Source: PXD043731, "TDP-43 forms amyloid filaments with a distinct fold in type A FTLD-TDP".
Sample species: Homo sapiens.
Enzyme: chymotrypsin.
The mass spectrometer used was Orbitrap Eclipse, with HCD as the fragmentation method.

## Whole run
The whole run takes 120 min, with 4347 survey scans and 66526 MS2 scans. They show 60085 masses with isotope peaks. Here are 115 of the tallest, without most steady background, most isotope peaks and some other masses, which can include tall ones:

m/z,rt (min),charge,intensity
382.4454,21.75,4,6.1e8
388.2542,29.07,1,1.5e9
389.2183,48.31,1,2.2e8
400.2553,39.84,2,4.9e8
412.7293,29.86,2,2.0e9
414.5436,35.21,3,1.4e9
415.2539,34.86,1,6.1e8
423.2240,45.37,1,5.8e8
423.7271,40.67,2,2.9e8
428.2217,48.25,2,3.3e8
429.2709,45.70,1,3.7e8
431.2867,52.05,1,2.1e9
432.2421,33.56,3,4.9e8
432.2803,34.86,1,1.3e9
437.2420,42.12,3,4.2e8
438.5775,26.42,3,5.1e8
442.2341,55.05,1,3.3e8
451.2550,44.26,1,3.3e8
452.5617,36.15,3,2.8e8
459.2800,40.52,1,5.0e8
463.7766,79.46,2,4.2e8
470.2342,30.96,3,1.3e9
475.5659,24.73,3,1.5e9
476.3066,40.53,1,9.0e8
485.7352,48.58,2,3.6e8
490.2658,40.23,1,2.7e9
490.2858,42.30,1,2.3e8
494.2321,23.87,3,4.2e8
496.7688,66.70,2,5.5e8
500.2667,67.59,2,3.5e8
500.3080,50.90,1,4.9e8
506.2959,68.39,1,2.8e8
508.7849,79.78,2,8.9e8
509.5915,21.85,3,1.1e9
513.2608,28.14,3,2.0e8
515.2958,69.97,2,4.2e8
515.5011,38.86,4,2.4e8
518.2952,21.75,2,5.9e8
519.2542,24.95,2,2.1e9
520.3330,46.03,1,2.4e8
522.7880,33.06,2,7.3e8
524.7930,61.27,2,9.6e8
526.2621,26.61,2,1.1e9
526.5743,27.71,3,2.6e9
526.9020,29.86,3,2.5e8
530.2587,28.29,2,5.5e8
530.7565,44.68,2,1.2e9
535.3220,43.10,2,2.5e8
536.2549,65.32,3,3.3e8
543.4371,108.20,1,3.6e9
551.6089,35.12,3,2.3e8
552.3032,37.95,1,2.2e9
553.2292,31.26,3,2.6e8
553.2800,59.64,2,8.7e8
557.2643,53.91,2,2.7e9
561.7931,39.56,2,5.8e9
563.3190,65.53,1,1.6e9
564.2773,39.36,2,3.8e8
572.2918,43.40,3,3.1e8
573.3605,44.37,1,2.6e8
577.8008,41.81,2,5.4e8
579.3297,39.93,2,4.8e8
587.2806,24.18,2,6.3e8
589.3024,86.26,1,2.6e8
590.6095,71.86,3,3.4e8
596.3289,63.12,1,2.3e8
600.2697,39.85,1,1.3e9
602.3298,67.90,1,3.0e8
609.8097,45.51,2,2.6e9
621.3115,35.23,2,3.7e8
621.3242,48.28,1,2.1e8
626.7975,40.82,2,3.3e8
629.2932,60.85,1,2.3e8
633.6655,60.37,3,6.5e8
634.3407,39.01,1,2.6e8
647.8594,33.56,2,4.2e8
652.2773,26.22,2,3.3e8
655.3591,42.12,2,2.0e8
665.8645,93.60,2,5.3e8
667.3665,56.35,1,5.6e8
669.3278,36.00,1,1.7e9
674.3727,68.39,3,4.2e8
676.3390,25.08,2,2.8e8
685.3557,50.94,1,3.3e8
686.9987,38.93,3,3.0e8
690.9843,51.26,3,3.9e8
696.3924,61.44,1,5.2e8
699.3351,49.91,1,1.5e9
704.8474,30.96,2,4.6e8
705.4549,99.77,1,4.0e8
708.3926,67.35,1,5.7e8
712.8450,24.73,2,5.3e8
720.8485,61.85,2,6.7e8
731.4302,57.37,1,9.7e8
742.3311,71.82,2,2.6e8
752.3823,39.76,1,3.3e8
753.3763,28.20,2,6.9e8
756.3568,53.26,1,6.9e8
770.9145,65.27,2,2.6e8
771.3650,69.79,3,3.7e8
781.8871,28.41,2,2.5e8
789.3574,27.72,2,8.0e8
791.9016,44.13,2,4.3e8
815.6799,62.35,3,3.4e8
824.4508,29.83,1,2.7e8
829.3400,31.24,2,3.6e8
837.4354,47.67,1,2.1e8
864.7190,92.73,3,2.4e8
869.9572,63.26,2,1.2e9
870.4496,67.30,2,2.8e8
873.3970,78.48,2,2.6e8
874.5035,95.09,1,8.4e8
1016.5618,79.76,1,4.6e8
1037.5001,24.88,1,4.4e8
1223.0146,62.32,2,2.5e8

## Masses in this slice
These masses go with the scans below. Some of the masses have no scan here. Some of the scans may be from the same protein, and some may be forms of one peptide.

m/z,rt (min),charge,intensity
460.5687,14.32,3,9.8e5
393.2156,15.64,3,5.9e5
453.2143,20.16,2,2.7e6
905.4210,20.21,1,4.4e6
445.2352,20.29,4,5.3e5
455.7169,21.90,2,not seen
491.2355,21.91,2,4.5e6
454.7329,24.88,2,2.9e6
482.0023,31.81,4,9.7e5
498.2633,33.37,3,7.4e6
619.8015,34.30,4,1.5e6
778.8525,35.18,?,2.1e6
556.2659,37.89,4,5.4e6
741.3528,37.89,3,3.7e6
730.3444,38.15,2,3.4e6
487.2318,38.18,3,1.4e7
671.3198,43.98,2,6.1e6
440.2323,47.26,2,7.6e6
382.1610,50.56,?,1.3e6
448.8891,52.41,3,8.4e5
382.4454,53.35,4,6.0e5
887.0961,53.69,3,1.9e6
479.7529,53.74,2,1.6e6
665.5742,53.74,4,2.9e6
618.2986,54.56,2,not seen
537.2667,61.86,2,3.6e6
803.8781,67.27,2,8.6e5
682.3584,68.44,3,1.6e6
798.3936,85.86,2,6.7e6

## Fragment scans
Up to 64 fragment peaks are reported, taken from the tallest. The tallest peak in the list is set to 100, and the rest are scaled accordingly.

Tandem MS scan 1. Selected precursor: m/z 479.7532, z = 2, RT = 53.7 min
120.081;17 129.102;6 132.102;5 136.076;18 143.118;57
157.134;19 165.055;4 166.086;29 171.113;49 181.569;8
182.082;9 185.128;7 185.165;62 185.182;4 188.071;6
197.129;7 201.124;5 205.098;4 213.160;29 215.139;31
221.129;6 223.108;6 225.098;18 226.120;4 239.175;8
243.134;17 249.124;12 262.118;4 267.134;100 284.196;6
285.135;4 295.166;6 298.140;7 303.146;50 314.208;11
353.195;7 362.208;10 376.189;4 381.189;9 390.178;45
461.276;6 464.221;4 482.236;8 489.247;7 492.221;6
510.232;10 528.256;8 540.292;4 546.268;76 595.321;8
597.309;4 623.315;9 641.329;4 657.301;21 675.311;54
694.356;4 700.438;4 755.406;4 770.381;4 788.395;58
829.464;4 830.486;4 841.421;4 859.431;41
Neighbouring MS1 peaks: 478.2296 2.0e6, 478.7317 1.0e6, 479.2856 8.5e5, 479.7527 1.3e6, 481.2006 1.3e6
Peptide: VALEGVSHF
Conf.: 99%
Other contenders: none
Protein: Ferritin light chain (FTL, P02792)
Peaks accounted for: 546.268 (y(5)) | 788.395 (y(7)) | 143.118 (a(2)) | 675.311 (y(6)) | 303.146 (y(2)) | 171.113 (b(2)) | 390.178 (y(3)) | 859.431 (y(8)) | 215.139 (internal LE-28) | 166.086 (y(1)) | 657.301 (y(6)-18) | 157.134 (internal AL-28) | 225.098 (internal SH) | 243.134 (internal LE) | 120.081 (F immonium) | 381.189 (internal GVSH) | 528.256 (y(5)-18) | 489.247 (y(4)) | 185.128 (internal AL) | 284.196 (b(3)) | 770.381 (y(7)-18) | 285.135 (y(2)-18) | 841.421 (y(8)-18)

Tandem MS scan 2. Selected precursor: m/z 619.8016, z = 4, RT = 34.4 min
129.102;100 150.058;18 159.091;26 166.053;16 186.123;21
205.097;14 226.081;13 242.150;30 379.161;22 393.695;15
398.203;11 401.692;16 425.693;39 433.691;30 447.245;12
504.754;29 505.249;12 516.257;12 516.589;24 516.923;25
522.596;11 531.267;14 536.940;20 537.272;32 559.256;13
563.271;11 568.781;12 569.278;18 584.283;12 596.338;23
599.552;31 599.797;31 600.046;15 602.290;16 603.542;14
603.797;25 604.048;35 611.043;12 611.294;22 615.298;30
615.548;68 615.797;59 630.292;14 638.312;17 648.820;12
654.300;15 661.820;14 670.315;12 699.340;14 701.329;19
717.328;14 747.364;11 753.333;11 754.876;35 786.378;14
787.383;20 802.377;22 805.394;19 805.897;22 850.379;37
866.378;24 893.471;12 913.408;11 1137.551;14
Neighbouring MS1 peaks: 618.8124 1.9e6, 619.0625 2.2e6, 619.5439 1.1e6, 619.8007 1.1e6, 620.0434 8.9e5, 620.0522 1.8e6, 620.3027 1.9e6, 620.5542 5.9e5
Peptide: QDIKKPAEDEWGKTPDAM(+15.99)KAAM
Conf.: 80%
Other contenders: QDIKKPAEDEWGKTPDAMKAAM(+15.99) (confidence 10%)
Protein: Ferritin light chain (FTL, P02792)
Peaks accounted for (first sequence): 615.548 (prec-17^4) | 615.797 (prec-17^4 13C) | 425.693 (y(8)^2) | 850.379 (y(8)) | 754.876 (b(13)-17^2) | 615.298 (prec-18^4) | 504.754 (b(9)-17^2) | 159.091 (W immonium) | 596.338 (b(5)-17) | 805.897 (b(14)-17^2 13C) | 805.394 (b(14)-17^2) | 150.058 (y(1)) | 569.278 (b(10)-17^2) | 638.312 (y(6)) | 393.695 (y(8)-64^2) | 699.340 (b(12)^2) | 1137.551 (b(10)-17) | 717.328 (y(13)-18^2) | 661.820 (y(12)^2) | 531.267 (y(10)-18^2) | 630.292 (internal PDAM(+15.99)KA) | 559.256 (internal PDAM(+15.99)K) | 226.081 (b(2)-18) | 893.471 (b(8)-17) | 447.245 (b(8)-17^2) | 568.781 (y(11)^2) | 753.333 (y(7))

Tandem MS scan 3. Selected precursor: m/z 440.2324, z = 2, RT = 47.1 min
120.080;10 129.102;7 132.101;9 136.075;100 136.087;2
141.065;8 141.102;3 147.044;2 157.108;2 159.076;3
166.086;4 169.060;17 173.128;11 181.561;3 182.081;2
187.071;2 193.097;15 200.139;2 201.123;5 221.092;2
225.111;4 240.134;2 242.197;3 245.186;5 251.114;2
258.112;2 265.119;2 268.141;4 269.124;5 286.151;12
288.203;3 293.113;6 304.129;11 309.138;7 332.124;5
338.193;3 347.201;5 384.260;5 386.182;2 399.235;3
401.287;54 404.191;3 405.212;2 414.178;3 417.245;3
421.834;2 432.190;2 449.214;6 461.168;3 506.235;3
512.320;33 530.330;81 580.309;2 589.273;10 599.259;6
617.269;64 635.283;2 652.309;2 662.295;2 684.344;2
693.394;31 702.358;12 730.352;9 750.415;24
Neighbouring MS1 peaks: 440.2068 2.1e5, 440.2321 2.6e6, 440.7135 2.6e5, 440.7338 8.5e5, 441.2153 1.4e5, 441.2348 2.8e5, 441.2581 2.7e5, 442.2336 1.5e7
Peptide: EGYERLL
Conf.: 99%
Other contenders: none
Protein: Ferritin light chain (FTL, P02792)
Peaks accounted for: 136.075 (Y immonium) | 530.330 (y(4)) | 617.269 (b(5)-18) | 401.287 (y(3)) | 512.320 (y(4)-18) | 693.394 (y(5)) | 750.415 (y(6)) | 169.060 (b(2)-18) | 193.097 (internal GY-28) | 286.151 (internal ER) | 132.101 (y(1)) | 730.352 (b(6)-18) | 309.138 (b(5)-18^2) | 449.214 (internal YER) | 293.113 (internal YE) | 245.186 (y(2)) | 384.260 (y(3)-17) | 332.124 (b(3)-18) | 347.201 (y(5)^2) | 268.141 (internal ER-18) | 399.235 (internal ERL) | 506.235 (internal GYER) | 338.193 (y(5)-18^2) | 159.076 (a(2)) | 461.168 (b(4)-18) | 635.283 (b(5)) | 187.071 (b(2)) | 265.119 (internal YE-28) | 221.092 (internal GY)

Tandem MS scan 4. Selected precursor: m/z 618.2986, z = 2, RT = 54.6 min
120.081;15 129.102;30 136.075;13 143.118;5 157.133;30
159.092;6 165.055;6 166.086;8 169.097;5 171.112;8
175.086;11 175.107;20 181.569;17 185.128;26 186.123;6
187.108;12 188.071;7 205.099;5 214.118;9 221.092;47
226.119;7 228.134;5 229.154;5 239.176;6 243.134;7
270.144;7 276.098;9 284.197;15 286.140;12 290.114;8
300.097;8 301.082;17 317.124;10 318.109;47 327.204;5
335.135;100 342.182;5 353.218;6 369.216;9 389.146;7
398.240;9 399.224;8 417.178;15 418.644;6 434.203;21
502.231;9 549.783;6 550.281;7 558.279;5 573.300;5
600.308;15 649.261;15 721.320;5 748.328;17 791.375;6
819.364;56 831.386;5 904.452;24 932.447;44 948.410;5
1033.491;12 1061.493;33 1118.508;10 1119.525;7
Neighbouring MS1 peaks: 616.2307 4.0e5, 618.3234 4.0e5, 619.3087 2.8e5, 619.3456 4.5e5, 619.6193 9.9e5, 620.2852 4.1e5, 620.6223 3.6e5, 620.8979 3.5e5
Peptide: FDRDDVALEGV
Conf.: 99%
Other contenders: none
Protein: Ferritin light chain (FTL, P02792)
Peaks accounted for: 819.364 (b(7)) | 932.447 (b(8)) | 1061.493 (b(9)) | 904.452 (a(8)) | 175.107 (y(2)) | 748.328 (b(6)) | 649.261 (b(5)) | 120.081 (F immonium) | 284.197 (internal VAL) | 1033.491 (a(9)) | 286.140 (y(3)-18) | 1118.508 (b(10)) | 399.224 (y(4)-18)

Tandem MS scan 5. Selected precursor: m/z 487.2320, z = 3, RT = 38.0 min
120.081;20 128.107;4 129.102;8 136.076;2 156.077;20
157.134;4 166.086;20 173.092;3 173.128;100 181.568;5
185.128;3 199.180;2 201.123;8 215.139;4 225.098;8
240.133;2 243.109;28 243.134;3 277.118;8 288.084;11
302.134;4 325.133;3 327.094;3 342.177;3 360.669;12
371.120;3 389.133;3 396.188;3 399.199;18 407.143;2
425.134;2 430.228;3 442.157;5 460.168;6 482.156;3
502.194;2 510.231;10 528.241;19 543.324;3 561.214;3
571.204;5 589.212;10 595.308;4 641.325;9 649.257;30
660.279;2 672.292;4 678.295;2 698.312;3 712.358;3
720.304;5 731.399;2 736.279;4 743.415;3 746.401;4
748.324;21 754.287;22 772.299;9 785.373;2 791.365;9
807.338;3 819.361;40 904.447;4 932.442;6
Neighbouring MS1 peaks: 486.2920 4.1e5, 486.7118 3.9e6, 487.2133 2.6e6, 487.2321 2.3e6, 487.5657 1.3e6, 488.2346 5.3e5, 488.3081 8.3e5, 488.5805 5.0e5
Compared with scan 4, this peptide measures about 224.09 Da heavier. The peaks in common include scan 4's b(5), b(6), b(7) and b(8). Moved by the same mass: that scan's y(2) to 399.199 (y(4) here).
Peptide: FDRDDVALEGVSH
Conf.: 99%
Other contenders: none
Protein: Ferritin light chain (FTL, P02792)
Peaks accounted for: 819.361 (b(7)) | 649.257 (b(5)) | 243.109 (y(2)) | 748.324 (b(6)) | 120.081 (F immonium) | 156.077 (y(1)) | 528.241 (y(5)) | 399.199 (y(4)) | 510.231 (y(5)-18) | 641.325 (y(6)) | 791.365 (a(7)) | 225.098 (y(2)-18) | 932.442 (b(8)) | 157.134 (internal AL-28) | 904.447 (a(8)) | 215.139 (internal LE-28) | 342.177 (y(3)) | 325.133 (b(5)^2) | 185.128 (internal AL) | 243.134 (internal LE) | 712.358 (y(7))

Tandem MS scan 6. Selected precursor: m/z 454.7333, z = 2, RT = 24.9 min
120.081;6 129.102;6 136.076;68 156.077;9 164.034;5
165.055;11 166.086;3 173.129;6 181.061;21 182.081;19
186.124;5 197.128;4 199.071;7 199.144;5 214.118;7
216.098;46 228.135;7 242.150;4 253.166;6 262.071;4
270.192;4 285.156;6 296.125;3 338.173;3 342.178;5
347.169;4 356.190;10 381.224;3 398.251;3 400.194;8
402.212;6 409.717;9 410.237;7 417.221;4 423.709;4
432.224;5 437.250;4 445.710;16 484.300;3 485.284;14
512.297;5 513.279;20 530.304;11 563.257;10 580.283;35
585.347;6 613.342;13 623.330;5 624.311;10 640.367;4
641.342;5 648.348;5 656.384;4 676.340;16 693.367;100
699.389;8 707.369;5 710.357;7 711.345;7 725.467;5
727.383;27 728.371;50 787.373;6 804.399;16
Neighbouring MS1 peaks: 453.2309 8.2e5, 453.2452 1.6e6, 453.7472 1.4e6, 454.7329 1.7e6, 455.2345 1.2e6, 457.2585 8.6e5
Peptide: SQIRQNY
Conf.: 99%
Other contenders: none
Protein: Ferritin light chain (FTL, P02792)
Peaks accounted for: 693.367 (y(5)) | 136.076 (Y immonium) | 216.098 (b(2)) | 580.283 (y(4)) | 727.383 (b(6)) | 182.081 (y(1)) | 676.340 (y(5)-17) | 804.399 (y(6)-17) | 485.284 (b(4)) | 613.342 (b(5)) | 563.257 (y(4)-17) | 699.389 (a(6)) | 710.357 (b(6)-17) | 199.071 (b(2)-17) | 585.347 (a(5)) | 512.297 (internal IRQN) | 242.150 (internal QI) | 270.192 (internal IR) | 296.125 (y(2)) | 398.251 (internal QIR)

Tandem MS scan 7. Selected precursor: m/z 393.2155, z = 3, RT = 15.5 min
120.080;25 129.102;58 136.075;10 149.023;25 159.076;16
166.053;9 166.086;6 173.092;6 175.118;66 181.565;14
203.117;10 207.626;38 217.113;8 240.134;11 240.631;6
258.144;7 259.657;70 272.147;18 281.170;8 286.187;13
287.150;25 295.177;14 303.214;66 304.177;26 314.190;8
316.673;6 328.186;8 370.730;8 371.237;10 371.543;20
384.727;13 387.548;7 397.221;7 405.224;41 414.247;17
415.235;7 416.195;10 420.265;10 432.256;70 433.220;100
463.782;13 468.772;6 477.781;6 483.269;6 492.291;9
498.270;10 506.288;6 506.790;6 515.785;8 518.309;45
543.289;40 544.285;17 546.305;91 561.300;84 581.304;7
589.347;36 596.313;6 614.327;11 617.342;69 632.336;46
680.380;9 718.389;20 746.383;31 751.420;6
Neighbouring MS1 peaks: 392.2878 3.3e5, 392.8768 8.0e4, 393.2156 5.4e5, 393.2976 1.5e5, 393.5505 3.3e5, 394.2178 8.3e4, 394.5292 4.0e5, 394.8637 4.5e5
Peptide: FRELAEEKR
Conf.: 99%
Other contenders: none
Protein: Ferritin light chain (FTL, P02792)
Peaks accounted for: 433.220 (b(3)) | 546.305 (b(4)) | 561.300 (y(4)) | 432.256 (y(3)) | 617.342 (b(5)) | 175.118 (y(1)) | 303.214 (y(2)) | 632.336 (y(5)) | 518.309 (a(4)) | 405.224 (a(3)) | 543.289 (y(4)-18) | 207.626 (y(3)-18^2) | 589.347 (a(5)) | 746.383 (b(6)) | 304.177 (b(2)) | 120.080 (F immonium) | 287.150 (b(2)-17) | 718.389 (a(6)) | 272.147 (y(4)-18^2) | 414.247 (y(3)-18) | 286.187 (y(2)-17) | 240.134 (internal EK-18) | 614.327 (y(5)-18) | 416.195 (b(3)-17) | 217.113 (b(3)^2) | 515.785 (y(8)^2) | 258.144 (internal EK) | 415.235 (y(3)-17) | 316.673 (y(5)^2)

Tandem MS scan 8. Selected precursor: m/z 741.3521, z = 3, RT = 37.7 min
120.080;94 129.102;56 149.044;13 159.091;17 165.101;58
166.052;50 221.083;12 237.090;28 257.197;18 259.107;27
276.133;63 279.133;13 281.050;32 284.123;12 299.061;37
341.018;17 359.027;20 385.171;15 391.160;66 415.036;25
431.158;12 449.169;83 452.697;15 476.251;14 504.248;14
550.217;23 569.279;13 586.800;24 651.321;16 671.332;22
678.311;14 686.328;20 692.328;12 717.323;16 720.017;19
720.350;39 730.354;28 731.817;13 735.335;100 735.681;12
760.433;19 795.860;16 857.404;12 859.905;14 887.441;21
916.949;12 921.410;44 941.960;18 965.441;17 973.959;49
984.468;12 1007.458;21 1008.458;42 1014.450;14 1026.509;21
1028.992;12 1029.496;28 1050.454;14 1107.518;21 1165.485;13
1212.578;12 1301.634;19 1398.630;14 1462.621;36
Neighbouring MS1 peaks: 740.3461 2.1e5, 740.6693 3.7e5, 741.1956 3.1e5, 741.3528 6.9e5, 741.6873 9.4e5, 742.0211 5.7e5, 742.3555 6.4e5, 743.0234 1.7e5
Peptide: FQDIKKPAEDEWGKTPDAM(+15.99)
Conf.: 99%
Other contenders: none
Protein: Ferritin light chain (FTL, P02792)
Peaks accounted for: 735.335 (y(7)) | 120.080 (F immonium) | 449.169 (y(4)) | 391.160 (b(3)) | 276.133 (b(2)) | 166.052 (y(1)) | 973.959 (y(17)^2) | 921.410 (y(8)) | 720.350 (prec-64^3 13C) | 1462.621 (y(13)) | 237.090 (y(2)) | 1029.496 (b(18)^2 13C) | 259.107 (b(2)-17) | 586.800 (b(10)^2) | 550.217 (y(5)) | 671.332 (y(7)-64) | 887.441 (b(15)^2) | 760.433 (b(6)) | 1301.634 (b(11)) | 720.017 (prec-64^3) | 257.197 (internal KK) | 941.960 (y(17)-64^2) | 159.091 (W immonium) | 965.441 (y(17)-17^2) | 651.321 (b(11)^2) | 717.323 (y(7)-18) | 795.860 (y(14)^2) | 452.697 (y(8)-17^2) | 385.171 (y(4)-64) | 859.905 (y(15)^2) | 1050.454 (y(9)) | 476.251 (a(4)) | 504.248 (b(4)) | 678.311 (y(6)) | 1165.485 (y(10)) | 731.817 (y(13)^2) | 1028.992 (b(18)^2) | 735.681 (prec-17^3) | 284.123 (internal PDA) | 692.328 (y(18)^3) | 431.158 (y(4)-18) | 984.468 (b(17)-18^2)

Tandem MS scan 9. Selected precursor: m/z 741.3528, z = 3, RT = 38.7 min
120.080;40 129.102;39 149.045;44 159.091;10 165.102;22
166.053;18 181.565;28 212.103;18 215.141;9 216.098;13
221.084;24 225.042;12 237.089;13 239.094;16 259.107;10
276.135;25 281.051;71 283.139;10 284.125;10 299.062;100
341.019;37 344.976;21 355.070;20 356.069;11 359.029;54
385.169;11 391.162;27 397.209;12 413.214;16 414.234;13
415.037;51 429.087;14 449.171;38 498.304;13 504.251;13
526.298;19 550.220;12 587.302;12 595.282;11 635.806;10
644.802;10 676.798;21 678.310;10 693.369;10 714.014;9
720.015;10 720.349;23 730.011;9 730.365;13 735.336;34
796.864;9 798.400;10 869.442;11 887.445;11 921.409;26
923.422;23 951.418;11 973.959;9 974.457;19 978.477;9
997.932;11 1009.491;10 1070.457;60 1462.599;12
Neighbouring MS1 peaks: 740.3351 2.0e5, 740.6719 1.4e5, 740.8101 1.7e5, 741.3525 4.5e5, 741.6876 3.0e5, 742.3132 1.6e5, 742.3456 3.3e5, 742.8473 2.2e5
The same precursor as scan 8. Shared peaks include that scan's y(2), y(4), y(5), y(6), y(7), y(8), y(13) and y(17)^2.
Peptide: FQDIKKPAEDEWGKTPDAM(+15.99)
Conf.: 99%
Other contenders: none
Protein: Ferritin light chain (FTL, P02792)
Peaks accounted for: 120.080 (F immonium) | 449.171 (y(4)) | 735.336 (y(7)) | 391.162 (b(3)) | 921.409 (y(8)) | 276.135 (b(2)) | 974.457 (y(17)^2 13C) | 166.053 (y(1)) | 504.251 (b(4)) | 237.089 (y(2)) | 550.220 (y(5)) | 1462.599 (y(13)) | 887.445 (b(15)^2) | 385.169 (y(4)-64) | 159.091 (W immonium) | 678.310 (y(6)) | 284.125 (internal PDA) | 259.107 (b(2)-17) | 973.959 (y(17)^2)

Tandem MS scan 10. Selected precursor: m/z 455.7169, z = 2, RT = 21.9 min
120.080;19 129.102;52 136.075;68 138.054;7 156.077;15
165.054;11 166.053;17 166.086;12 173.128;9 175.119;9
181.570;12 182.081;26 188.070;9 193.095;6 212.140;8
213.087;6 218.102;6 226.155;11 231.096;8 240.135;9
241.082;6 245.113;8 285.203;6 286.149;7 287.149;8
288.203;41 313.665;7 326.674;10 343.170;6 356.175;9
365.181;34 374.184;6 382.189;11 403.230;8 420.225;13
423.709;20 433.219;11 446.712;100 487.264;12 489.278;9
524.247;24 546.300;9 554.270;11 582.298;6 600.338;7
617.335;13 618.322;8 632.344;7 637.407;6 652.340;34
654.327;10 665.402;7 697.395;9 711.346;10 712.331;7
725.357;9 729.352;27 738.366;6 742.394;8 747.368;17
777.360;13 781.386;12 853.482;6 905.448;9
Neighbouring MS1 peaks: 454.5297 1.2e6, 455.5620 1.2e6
Peptide: EEKREGY
Conf.: 98%
Other contenders: none
Protein: Ferritin light chain (FTL, P02792)
Peaks accounted for: 446.712 (prec-18^2) | 136.075 (Y immonium) | 652.340 (y(5)) | 365.181 (b(6)^2) | 729.352 (b(6)) | 182.081 (y(1)) | 524.247 (y(4)) | 781.386 (y(6)) | 382.189 (y(6)-18^2) | 711.346 (b(6)-18) | 326.674 (y(5)^2) | 654.327 (b(5)-18) | 356.175 (b(6)-18^2) | 231.096 (a(2)) | 712.331 (b(6)-17) | 286.149 (internal RE) | 241.082 (b(2)-18) | 343.170 (internal REG) | 285.203 (internal KR)

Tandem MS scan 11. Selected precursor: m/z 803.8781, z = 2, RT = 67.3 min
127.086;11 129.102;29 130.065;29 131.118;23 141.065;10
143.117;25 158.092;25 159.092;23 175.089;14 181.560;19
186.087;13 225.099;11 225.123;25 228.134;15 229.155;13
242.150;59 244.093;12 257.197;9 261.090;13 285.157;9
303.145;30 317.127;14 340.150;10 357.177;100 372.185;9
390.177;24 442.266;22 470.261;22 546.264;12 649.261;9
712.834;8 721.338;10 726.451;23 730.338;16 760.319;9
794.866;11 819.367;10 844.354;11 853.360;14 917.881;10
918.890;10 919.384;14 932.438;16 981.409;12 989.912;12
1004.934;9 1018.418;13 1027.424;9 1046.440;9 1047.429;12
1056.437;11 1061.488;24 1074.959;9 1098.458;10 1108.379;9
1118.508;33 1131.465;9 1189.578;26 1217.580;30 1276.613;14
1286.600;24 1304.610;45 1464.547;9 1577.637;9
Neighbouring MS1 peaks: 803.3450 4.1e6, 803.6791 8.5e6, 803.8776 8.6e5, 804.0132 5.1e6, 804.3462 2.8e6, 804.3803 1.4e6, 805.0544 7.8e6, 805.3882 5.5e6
Relative to scan 5, this peptide measures about 147.07 Da heavier. Recurring here: scan 5's b(5), b(7) and b(8). Shifted by that mass: that scan's y(1) to 303.145 (y(2) here), y(2) to 390.177 (y(3) here), y(4) to 546.264 (y(5) here).
Peptide: FDRDDVALEGVSHF
Conf.: 99%
Other contenders: none
Protein: Ferritin light chain (FTL, P02792)
Peaks accounted for: 1304.610 (b(12)) | 1118.508 (b(10)) | 1217.580 (b(11)) | 303.145 (y(2)) | 1189.578 (a(11)) | 1061.488 (b(9)) | 1286.600 (b(12)-18) | 390.177 (y(3)) | 932.438 (b(8)) | 730.338 (y(13)^2) | 1276.613 (a(12)) | 546.264 (y(5)) | 794.866 (prec-18^2) | 819.367 (b(7)) | 721.338 (b(13)^2) | 649.261 (b(5)) | 712.834 (b(13)-17^2)

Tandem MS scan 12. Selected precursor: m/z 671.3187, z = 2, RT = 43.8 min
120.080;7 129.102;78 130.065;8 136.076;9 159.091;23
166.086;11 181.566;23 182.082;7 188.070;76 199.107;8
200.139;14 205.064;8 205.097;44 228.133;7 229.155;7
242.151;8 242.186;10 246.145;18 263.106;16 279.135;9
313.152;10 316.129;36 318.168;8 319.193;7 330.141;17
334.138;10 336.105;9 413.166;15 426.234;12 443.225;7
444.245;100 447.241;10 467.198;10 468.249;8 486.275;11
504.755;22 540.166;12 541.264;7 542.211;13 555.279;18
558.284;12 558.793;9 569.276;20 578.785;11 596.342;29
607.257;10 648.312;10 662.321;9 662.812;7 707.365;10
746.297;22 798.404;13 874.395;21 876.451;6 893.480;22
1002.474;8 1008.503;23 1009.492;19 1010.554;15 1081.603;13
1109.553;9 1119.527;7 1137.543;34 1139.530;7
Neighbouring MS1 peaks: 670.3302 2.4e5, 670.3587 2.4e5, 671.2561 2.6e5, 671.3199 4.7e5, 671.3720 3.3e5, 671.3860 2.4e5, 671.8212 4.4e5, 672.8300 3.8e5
Peptide: (-17.03)-QDIKKPAEDEW
Conf.: 99%
Other contenders: none
Protein: Ferritin light chain (FTL, P02792)
Peaks accounted for: 205.097 (y(1)) | 316.129 (y(2)-18) | 1137.543 (b(10)) | 596.342 (b(5)) | 1008.503 (b(9)) | 159.091 (W immonium) | 746.297 (y(6)) | 893.480 (b(8)) | 504.755 (b(9)^2) | 874.395 (y(7)) | 569.276 (b(10)^2) | 413.166 (internal PAED) | 542.211 (internal PAEDE) | 426.234 (internal KPAE) | 558.284 (y(9)^2) | 334.138 (y(2)) | 447.241 (b(8)^2) | 662.321 (prec-18^2) | 1109.553 (a(10)) | 468.249 (b(4)) | 1119.527 (b(10)-18) | 662.812 (prec-17^2) | 876.451 (b(8)-17)

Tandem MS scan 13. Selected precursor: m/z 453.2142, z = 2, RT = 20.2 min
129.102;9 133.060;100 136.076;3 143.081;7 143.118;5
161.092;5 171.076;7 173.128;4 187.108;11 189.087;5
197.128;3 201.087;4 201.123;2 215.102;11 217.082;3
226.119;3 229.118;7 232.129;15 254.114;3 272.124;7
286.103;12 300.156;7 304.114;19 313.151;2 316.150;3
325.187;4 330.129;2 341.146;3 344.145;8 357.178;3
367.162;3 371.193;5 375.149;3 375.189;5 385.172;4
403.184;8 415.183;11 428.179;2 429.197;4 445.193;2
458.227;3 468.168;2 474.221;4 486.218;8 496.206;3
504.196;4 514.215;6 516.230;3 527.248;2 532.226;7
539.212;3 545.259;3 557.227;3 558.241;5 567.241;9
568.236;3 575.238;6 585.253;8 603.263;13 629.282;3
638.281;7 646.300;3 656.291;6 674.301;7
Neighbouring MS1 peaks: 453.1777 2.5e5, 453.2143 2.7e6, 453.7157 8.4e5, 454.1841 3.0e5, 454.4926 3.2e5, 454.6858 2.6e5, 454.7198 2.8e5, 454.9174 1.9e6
Peptide: STDVEAAVN
Conf.: 99%
Other contenders: none
Protein: Ferritin light chain (FTL, P02792)
Peaks accounted for: 133.060 (y(1)) | 304.114 (b(3)) | 232.129 (y(2)) | 603.263 (b(6)) | 286.103 (b(3)-18) | 215.102 (y(2)-17) | 415.183 (internal DVEA) | 403.184 (b(4)) | 344.145 (internal DVE) | 585.253 (b(6)-18) | 486.218 (y(5)-17) | 300.156 (internal VEA) | 143.081 (internal AA) | 229.118 (internal VE) | 532.226 (b(5)) | 272.124 (internal EAA) | 674.301 (b(7)) | 171.076 (b(2)-18) | 656.291 (b(7)-18) | 514.215 (b(5)-18) | 161.092 (a(2)) | 189.087 (b(2)) | 375.189 (a(4)) | 371.193 (internal VEAA) | 385.172 (b(4)-18) | 201.087 (internal EA) | 217.082 (internal TD) | 316.150 (internal TDV) | 357.178 (y(4)-17) | 254.114 (internal EAA-18) | 201.123 (internal VE-28) | 445.193 (internal TDVE)

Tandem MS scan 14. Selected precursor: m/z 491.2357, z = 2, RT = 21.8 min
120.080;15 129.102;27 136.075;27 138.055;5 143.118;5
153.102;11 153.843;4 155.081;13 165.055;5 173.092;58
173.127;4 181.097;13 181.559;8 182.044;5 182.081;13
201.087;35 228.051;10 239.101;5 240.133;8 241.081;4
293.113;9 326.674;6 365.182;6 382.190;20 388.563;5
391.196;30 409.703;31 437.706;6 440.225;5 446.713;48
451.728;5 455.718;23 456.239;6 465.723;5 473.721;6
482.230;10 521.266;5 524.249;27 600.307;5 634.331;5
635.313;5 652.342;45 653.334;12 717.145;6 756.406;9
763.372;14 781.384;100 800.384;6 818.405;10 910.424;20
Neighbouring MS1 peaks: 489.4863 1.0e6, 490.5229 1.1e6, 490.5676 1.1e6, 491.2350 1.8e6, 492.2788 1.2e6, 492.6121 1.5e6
Relative to scan 10, this peptide measures about 71.04 Da heavier. The peaks in common include that scan's y(1), y(4), y(5), y(5)^2 and y(6). Shifted by that mass: that scan's b(6) to 800.384 (b(7) here).
Peptide: AEEKREGY
Conf.: 99%
Other contenders: none
Protein: Ferritin light chain (FTL, P02792)
Peaks accounted for: 781.384 (y(6)) | 173.092 (a(2)) | 446.713 (y(7)-18^2) | 652.342 (y(5)) | 201.087 (b(2)) | 391.196 (y(6)^2) | 136.075 (Y immonium) | 524.249 (y(4)) | 455.718 (y(7)^2) | 382.190 (y(6)-18^2) | 910.424 (y(7)) | 763.372 (y(6)-18) | 182.081 (y(1)) | 482.230 (prec-18^2) | 800.384 (b(7)) | 326.674 (y(5)^2) | 635.313 (y(5)-17) | 634.331 (y(5)-18) | 239.101 (y(2))

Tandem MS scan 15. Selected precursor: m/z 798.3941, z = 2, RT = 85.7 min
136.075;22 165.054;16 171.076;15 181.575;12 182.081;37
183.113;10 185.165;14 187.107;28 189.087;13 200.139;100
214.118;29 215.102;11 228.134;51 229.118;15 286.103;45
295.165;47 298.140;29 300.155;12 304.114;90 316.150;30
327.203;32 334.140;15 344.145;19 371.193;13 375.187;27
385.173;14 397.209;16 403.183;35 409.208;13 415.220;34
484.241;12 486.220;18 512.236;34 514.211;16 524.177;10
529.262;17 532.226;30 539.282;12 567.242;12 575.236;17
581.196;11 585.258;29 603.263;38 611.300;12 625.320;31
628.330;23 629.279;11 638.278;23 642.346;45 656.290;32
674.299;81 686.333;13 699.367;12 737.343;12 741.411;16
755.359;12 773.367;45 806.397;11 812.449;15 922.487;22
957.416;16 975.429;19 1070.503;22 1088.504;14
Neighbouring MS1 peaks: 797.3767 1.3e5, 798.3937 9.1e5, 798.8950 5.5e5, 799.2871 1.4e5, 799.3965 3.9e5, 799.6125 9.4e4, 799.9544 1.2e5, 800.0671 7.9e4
Against scan 13, this peptide measures about 690.36 Da heavier. Recurring here: that scan's b(2), b(3), b(4), b(5), b(6) and b(7). Shifted by that mass: that scan's y(2) to 922.487 (y(8) here).
Peptide: STDVEAAVN(+0.98)SLVNLY
Conf.: 90%
Other contenders: none
Protein: Ferritin light chain (FTL, P02792)
Peaks accounted for: 200.139 (internal NL-28) | 304.114 (b(3)) | 674.299 (b(7)) | 228.134 (internal NL) | 295.165 (y(2)) | 286.103 (b(3)-18) | 773.367 (b(8)) | 603.263 (b(6)) | 182.081 (y(1)) | 403.183 (b(4)) | 415.220 (internal VN(+0.98)SL) | 656.290 (b(7)-18) | 327.203 (internal LVN) | 316.150 (internal TDV) | 532.226 (b(5)) | 214.118 (internal VN) | 298.140 (internal TDV-18) | 187.107 (internal DV-28) | 375.187 (a(4)) | 1070.503 (b(11)-18) | 922.487 (y(8)) | 136.075 (Y immonium) | 975.429 (b(10)) | 344.145 (internal DVE) | 957.416 (b(10)-18) | 514.211 (b(5)-18) | 229.118 (internal VE) | 171.076 (b(2)-18) | 1088.504 (b(11)) | 385.173 (b(4)-18) | 371.193 (internal VEAA) | 189.087 (b(2)) | 409.208 (y(3)) | 755.359 (b(8)-18) | 300.155 (internal VEA) | 806.397 (y(7)-17) | 215.102 (internal DV)

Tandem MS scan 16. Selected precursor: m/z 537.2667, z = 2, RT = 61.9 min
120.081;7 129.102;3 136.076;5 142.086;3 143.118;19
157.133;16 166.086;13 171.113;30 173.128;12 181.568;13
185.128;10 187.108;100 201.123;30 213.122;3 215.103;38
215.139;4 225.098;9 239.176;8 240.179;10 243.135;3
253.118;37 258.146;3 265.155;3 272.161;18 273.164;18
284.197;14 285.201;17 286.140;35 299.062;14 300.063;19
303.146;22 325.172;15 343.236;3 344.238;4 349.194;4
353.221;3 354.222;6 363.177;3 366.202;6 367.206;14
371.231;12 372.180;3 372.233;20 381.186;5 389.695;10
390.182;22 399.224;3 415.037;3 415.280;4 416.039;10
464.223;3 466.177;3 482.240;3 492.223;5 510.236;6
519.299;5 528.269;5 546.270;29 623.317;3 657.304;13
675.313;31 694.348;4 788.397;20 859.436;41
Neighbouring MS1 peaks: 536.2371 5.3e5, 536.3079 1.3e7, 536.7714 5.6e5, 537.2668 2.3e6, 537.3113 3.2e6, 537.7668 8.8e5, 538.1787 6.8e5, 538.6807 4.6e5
Relative to scan 1, the neutral mass is about 115.03 Da heavier. Shared peaks include that scan's y(1), y(2), y(3), y(5), y(6), y(7) and y(8). Moved by the same mass: that scan's b(2) to 286.140 (b(3) here), b(3) to 399.224 (b(4) here).
Peptide: DVALEGVSHF
Conf.: 99%
Other contenders: none
Protein: Ferritin light chain (FTL, P02792)
Peaks accounted for: 187.108 (a(2)) | 859.436 (y(8)) | 215.103 (b(2)) | 286.140 (b(3)) | 675.313 (y(6)) | 171.113 (internal VA) | 546.270 (y(5)) | 390.182 (y(3)) | 303.146 (y(2)) | 788.397 (y(7)) | 143.118 (internal VA-28) | 157.133 (internal AL-28) | 284.197 (internal VAL) | 657.304 (y(6)-18) | 166.086 (y(1)) | 371.231 (a(4)) | 185.128 (internal AL) | 225.098 (internal SH) | 120.081 (F immonium) | 528.269 (b(5)) | 215.139 (internal LE-28) | 243.135 (internal LE) | 258.146 (a(3)) | 399.224 (b(4))

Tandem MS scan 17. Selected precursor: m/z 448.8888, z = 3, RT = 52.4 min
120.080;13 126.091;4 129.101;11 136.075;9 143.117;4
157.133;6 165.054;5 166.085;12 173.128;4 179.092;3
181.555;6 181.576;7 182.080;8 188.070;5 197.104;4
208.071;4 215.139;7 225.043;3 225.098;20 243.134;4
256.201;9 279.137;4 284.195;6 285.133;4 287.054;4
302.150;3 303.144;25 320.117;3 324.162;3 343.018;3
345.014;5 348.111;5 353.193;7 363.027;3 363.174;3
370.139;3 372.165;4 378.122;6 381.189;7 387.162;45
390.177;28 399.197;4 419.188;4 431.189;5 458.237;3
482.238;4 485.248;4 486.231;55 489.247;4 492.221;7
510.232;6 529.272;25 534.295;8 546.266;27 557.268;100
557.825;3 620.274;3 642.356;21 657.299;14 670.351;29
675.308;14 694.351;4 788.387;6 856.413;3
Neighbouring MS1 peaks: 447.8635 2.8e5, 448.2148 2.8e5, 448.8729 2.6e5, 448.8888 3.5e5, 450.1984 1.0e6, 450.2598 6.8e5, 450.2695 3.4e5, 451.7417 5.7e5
Compared with scan 11, the neutral mass is about 262.10 Da lighter. Recurring here: scan 11's y(2), y(3) and y(5). Moved by the same mass: that scan's b(5) to 387.162 (b(3) here), b(7) to 557.268 (b(5) here), b(8) to 670.351 (b(6) here), b(10) to 856.413 (b(8) here).
Peptide: RDDVALEGVSHF
Conf.: 99%
Other contenders: none
Protein: Ferritin light chain (FTL, P02792)
Peaks accounted for: 557.268 (b(5)) | 486.231 (b(4)) | 387.162 (b(3)) | 670.351 (b(6)) | 390.177 (y(3)) | 546.266 (y(5)) | 529.272 (a(5)) | 303.144 (y(2)) | 642.356 (a(6)) | 225.098 (internal SH) | 657.299 (y(6)-18) | 675.308 (y(6)) | 120.080 (F immonium) | 166.085 (y(1)) | 215.139 (internal LE-28) | 381.189 (internal GVSH) | 788.387 (y(7)) | 284.195 (internal VAL) | 279.137 (b(5)^2) | 197.104 (internal SH-28) | 372.165 (y(3)-18) | 489.247 (y(4)) | 285.133 (y(2)-18) | 243.134 (internal LE) | 856.413 (b(8)) | 370.139 (b(3)-17) | 458.237 (a(4))

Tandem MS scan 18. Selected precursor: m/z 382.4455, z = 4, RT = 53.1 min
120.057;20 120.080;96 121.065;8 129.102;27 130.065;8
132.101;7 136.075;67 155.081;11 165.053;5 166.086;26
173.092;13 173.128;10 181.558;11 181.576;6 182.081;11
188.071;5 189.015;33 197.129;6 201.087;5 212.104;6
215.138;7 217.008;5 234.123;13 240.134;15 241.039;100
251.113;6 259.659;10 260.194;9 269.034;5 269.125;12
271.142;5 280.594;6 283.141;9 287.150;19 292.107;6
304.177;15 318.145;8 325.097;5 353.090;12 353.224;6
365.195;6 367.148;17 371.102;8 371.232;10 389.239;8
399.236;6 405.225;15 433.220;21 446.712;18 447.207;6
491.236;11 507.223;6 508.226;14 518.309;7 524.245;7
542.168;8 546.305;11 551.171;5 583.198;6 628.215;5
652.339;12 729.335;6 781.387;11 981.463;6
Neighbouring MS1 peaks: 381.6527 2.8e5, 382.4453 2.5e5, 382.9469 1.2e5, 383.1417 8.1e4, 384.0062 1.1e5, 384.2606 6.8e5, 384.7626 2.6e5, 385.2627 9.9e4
Against scan 7, this peptide measures about 349.13 Da heavier. Shared peaks include scan 7's b(2), b(3) and b(4). Shifted by that mass, divided by the ion's charge: that scan's y(1) to 524.245 (y(4) here), y(2) to 652.339 (y(5) here), y(3) to 781.387 (y(6) here), y(5) to 981.463 (y(8) here), y(5)^2 to 491.236 (y(8)^2 here).
Peptide: FRELAEEKREGY
Conf.: 99%
Other contenders: none
Protein: Ferritin light chain (FTL, P02792)
Peaks accounted for: 120.080 (F immonium) | 136.075 (Y immonium) | 433.220 (b(3)) | 287.150 (b(2)-17) | 446.712 (y(7)-18^2) | 405.225 (a(3)) | 304.177 (b(2)) | 652.339 (y(5)) | 781.387 (y(6)) | 546.305 (b(4)) | 182.081 (y(1)) | 491.236 (y(8)^2) | 524.245 (y(4)) | 518.309 (a(4)) | 447.207 (y(7)-17^2) | 981.463 (y(8)) | 399.236 (internal REL) | 507.223 (y(4)-17)

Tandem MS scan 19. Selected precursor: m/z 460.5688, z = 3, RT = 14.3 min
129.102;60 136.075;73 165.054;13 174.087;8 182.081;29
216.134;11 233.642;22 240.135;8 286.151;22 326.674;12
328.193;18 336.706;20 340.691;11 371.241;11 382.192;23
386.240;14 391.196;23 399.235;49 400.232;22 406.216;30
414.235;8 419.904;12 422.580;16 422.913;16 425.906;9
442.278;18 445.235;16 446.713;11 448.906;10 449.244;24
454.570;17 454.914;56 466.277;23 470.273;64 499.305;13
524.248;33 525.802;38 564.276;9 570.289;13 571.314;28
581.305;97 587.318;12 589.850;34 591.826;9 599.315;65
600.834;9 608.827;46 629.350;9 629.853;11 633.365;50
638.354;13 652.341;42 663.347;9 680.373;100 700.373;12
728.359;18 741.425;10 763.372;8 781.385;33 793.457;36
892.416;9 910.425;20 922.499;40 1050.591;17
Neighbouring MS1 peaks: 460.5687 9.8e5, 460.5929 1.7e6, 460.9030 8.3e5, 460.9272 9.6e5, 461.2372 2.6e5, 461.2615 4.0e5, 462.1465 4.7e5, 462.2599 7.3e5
Relative to scan 18, this peptide measures about 147.07 Da lighter. Shared peaks include scan 18's y(1), y(4), y(5) and y(6). Shifted by that mass: scan 18's b(3) to 286.151 (b(2) here), b(4) to 399.235 (b(3) here).
Peptide: RELAEEKREGY
Conf.: 99%
Other contenders: none
Protein: Ferritin light chain (FTL, P02792)
Peaks accounted for: 581.305 (b(5)-18) | 136.075 (Y immonium) | 599.315 (b(5)) | 470.273 (b(4)) | 399.235 (b(3)) | 652.341 (y(5)) | 524.248 (y(4)) | 781.385 (y(6)) | 182.081 (y(1)) | 391.196 (y(6)^2) | 382.192 (y(6)-18^2) | 286.151 (b(2)) | 910.425 (y(7)) | 728.359 (b(6)) | 442.278 (a(4)) | 454.570 (prec-18^3) | 326.674 (y(5)^2) | 446.713 (y(7)-18^2) | 371.241 (a(3)) | 892.416 (y(7)-18) | 763.372 (y(6)-18)

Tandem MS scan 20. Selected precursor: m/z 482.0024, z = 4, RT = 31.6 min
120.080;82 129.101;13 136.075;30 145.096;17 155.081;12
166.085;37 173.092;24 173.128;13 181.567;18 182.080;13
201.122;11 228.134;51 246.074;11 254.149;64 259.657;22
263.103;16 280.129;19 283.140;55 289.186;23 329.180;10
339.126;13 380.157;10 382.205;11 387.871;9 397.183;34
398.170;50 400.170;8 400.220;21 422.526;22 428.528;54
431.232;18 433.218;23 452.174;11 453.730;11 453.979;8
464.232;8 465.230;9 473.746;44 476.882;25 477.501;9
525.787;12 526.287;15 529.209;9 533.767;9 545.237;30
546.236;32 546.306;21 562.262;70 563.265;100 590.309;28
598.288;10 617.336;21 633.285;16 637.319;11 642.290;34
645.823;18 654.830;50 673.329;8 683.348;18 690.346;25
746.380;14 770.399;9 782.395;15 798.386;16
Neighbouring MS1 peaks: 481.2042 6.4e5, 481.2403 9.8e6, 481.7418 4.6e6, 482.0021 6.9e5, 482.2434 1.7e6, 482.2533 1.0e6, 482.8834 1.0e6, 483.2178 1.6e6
Compared with scan 18, the neutral mass is about 398.23 Da heavier. Recurring here: scan 18's b(3) and b(4). Moved by the same mass, divided by the ion's charge: that scan's y(8)^2 to 690.346 (y(11)^2 here).
Peptide: FRELAEEKREGYERL
Conf.: 90%
Other contenders: none
Protein: Ferritin light chain (FTL, P02792)
Peaks accounted for: 120.080 (F immonium) | 654.830 (y(10)^2) | 136.075 (Y immonium) | 590.309 (y(9)^2) | 690.346 (y(11)^2) | 433.218 (b(3)) | 400.220 (y(3)-17) | 617.336 (b(5)) | 546.306 (b(4)) | 645.823 (y(10)-18^2) | 526.287 (y(8)^2 13C) | 746.380 (b(6)) | 525.787 (y(8)^2) | 637.319 (y(5)) | 477.501 (prec-18^4)

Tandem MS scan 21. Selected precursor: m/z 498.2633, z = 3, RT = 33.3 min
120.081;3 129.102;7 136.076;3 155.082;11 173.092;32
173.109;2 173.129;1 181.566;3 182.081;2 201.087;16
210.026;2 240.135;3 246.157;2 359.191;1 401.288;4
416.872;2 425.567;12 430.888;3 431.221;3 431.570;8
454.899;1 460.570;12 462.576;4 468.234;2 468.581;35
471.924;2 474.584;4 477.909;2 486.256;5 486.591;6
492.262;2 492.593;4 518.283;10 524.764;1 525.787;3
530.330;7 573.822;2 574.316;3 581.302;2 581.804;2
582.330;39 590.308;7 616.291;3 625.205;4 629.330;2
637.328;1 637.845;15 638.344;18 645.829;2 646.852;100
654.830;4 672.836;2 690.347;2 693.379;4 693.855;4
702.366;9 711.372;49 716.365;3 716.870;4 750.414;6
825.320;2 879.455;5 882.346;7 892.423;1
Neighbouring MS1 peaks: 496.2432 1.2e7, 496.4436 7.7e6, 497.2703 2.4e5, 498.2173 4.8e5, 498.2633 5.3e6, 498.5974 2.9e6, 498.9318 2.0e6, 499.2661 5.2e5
Relative to scan 14, this peptide measures about 511.31 Da heavier. Shared peaks include that scan's b(2). Shifted by that mass, divided by the ion's charge: scan 14's y(2) to 750.414 (y(6) here), y(5)^2 to 582.330 (y(9)^2 here), y(6)^2 to 646.852 (y(10)^2 here), y(7)^2 to 711.372 (y(11)^2 here).
Peptide: AEEKREGYERLL
Conf.: 99%
Other contenders: none
Protein: Ferritin light chain (FTL, P02792)
Peaks accounted for: 646.852 (y(10)^2) | 711.372 (y(11)^2) | 582.330 (y(9)^2) | 173.092 (a(2)) | 638.344 (y(10)-17^2) | 201.087 (b(2)) | 637.845 (y(10)-18^2) | 518.283 (y(8)^2) | 702.366 (y(11)-18^2) | 431.570 (y(10)^3) | 530.330 (y(4)) | 750.414 (y(6)) | 879.455 (y(7)) | 492.593 (prec-17^3) | 474.584 (y(11)^3) | 401.288 (y(3)) | 616.291 (b(10)-17^2) | 136.076 (Y immonium) | 672.836 (b(11)-17^2) | 492.262 (prec-18^3) | 573.822 (y(9)-17^2)

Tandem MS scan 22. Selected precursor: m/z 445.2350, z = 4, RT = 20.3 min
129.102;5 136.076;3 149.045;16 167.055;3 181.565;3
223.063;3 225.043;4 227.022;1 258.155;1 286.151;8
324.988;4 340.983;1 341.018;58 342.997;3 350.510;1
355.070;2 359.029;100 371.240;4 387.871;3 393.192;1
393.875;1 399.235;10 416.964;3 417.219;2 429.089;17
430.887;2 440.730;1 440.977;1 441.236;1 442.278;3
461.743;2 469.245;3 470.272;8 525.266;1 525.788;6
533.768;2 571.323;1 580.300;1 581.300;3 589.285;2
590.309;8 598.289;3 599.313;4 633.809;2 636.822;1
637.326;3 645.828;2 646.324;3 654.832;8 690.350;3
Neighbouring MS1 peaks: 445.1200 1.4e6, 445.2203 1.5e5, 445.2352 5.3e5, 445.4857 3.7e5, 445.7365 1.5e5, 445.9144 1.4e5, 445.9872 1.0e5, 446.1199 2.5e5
Against scan 20, this peptide measures about 147.07 Da lighter. Recurring here: that scan's y(5), y(8)^2, y(9)^2, y(10)^2 and y(11)^2. Shifted by that mass: that scan's b(3) to 286.151 (b(2) here), b(4) to 399.235 (b(3) here), b(5) to 470.272 (b(4) here), b(6) to 599.313 (b(5) here).
Peptide: RELAEEKREGYERL
Conf.: 99%
Other contenders: none
Protein: Ferritin light chain (FTL, P02792)
Peaks accounted for: 399.235 (b(3)) | 286.151 (b(2)) | 590.309 (y(9)^2) | 470.272 (b(4)) | 654.832 (y(10)^2) | 525.788 (y(8)^2) | 599.313 (b(5)) | 371.240 (a(3)) | 690.350 (y(11)^2) | 637.326 (y(5)) | 442.278 (a(4)) | 646.324 (y(10)-17^2) | 581.300 (b(5)-18) | 136.076 (Y immonium) | 645.828 (y(10)-18^2) | 461.743 (y(7)^2) | 571.323 (a(5)) | 258.155 (a(2)) | 393.875 (y(9)^3) | 440.730 (prec-18^4) | 440.977 (prec-17^4)

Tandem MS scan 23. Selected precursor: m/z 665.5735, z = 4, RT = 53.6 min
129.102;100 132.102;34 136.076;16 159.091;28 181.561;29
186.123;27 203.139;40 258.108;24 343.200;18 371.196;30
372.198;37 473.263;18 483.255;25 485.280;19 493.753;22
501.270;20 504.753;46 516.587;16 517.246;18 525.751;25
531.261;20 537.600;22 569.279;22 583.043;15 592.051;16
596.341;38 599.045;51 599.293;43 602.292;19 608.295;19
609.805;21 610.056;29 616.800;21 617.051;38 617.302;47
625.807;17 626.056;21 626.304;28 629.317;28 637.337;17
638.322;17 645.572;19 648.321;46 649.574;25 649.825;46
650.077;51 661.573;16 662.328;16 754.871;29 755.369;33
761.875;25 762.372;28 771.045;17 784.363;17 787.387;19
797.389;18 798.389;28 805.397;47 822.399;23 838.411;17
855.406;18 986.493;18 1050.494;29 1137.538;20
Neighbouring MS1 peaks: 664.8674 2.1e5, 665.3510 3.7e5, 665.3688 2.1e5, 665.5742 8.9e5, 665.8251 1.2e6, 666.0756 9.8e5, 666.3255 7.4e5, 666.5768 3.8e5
Relative to scan 12, this peptide measures about 1317.64 Da heavier. Shared peaks include scan 12's b(5), b(9)^2, b(10) and b(10)^2.
Peptide: (-17.03)-QDIKKPAEDEWGKTPDAM(+15.99)KAAM(+15.99)AL
Conf.: 90%
Other contenders: none
Protein: Ferritin light chain (FTL, P02792)
Peaks accounted for: 650.077 (prec-64^4 13C2) | 805.397 (b(14)^2) | 504.753 (b(9)^2) | 649.825 (prec-64^4 13C) | 203.139 (y(2)) | 596.341 (b(5)) | 132.102 (y(1)) | 755.369 (b(13)^2 13C) | 1050.494 (y(10)) | 754.871 (b(13)^2) | 762.372 (y(14)^2 13C) | 159.091 (W immonium) | 761.875 (y(14)^2) | 525.751 (y(10)^2) | 649.574 (prec-64^4) | 493.753 (y(10)-64^2) | 569.279 (b(10)^2) | 1137.538 (b(10)) | 986.493 (y(10)-64) | 838.411 (y(8))

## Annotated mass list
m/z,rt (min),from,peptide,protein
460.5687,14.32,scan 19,RELAEEKREGY,FTL
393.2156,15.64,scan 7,FRELAEEKR,FTL
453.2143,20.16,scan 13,STDVEAAVN,FTL
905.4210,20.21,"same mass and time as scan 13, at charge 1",STDVEAAVN,FTL
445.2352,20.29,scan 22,RELAEEKREGYERL,FTL
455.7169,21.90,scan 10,EEKREGY,FTL
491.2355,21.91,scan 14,AEEKREGY,FTL
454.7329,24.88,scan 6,SQIRQNY,FTL
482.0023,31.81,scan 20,FRELAEEKREGYERL,FTL
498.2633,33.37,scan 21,AEEKREGYERLL,FTL
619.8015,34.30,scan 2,QDIKKPAEDEWGKTPDAM(+15.99)KAAM (site uncertain),FTL
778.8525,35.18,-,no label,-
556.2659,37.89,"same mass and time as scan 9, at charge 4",FQDIKKPAEDEWGKTPDAM(+15.99),FTL
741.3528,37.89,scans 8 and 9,FQDIKKPAEDEWGKTPDAM(+15.99),FTL
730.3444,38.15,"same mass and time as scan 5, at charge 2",FDRDDVALEGVSH,FTL
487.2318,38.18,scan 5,FDRDDVALEGVSH,FTL
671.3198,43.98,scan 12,(-17.03)-QDIKKPAEDEW,FTL
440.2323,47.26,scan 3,EGYERLL,FTL
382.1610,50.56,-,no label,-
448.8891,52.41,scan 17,RDDVALEGVSHF,FTL
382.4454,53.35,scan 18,FRELAEEKREGY,FTL
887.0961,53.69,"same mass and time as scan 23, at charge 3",(-17.03)-QDIKKPAEDEWGKTPDAM(+15.99)KAAM(+15.99)AL,FTL
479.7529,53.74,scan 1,VALEGVSHF,FTL
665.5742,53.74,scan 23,(-17.03)-QDIKKPAEDEWGKTPDAM(+15.99)KAAM(+15.99)AL,FTL
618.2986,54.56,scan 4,FDRDDVALEGV,FTL
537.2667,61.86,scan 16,DVALEGVSHF,FTL
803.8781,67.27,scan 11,FDRDDVALEGVSHF,FTL
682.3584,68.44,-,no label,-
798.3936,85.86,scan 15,STDVEAAVN(+0.98)SLVNLY,FTL

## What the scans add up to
- Scans 1, 2, 3, 4, 5, 6, 7, 8, 9, 10, 11, 12, 13, 14, 15, 16, 17, 18, 19, 20, 21, 22 and 23: 22 peptides of Ferritin light chain (FTL, P02792). These scans cover residues 3-24, 38-67 and 79-103 of its 175 residues.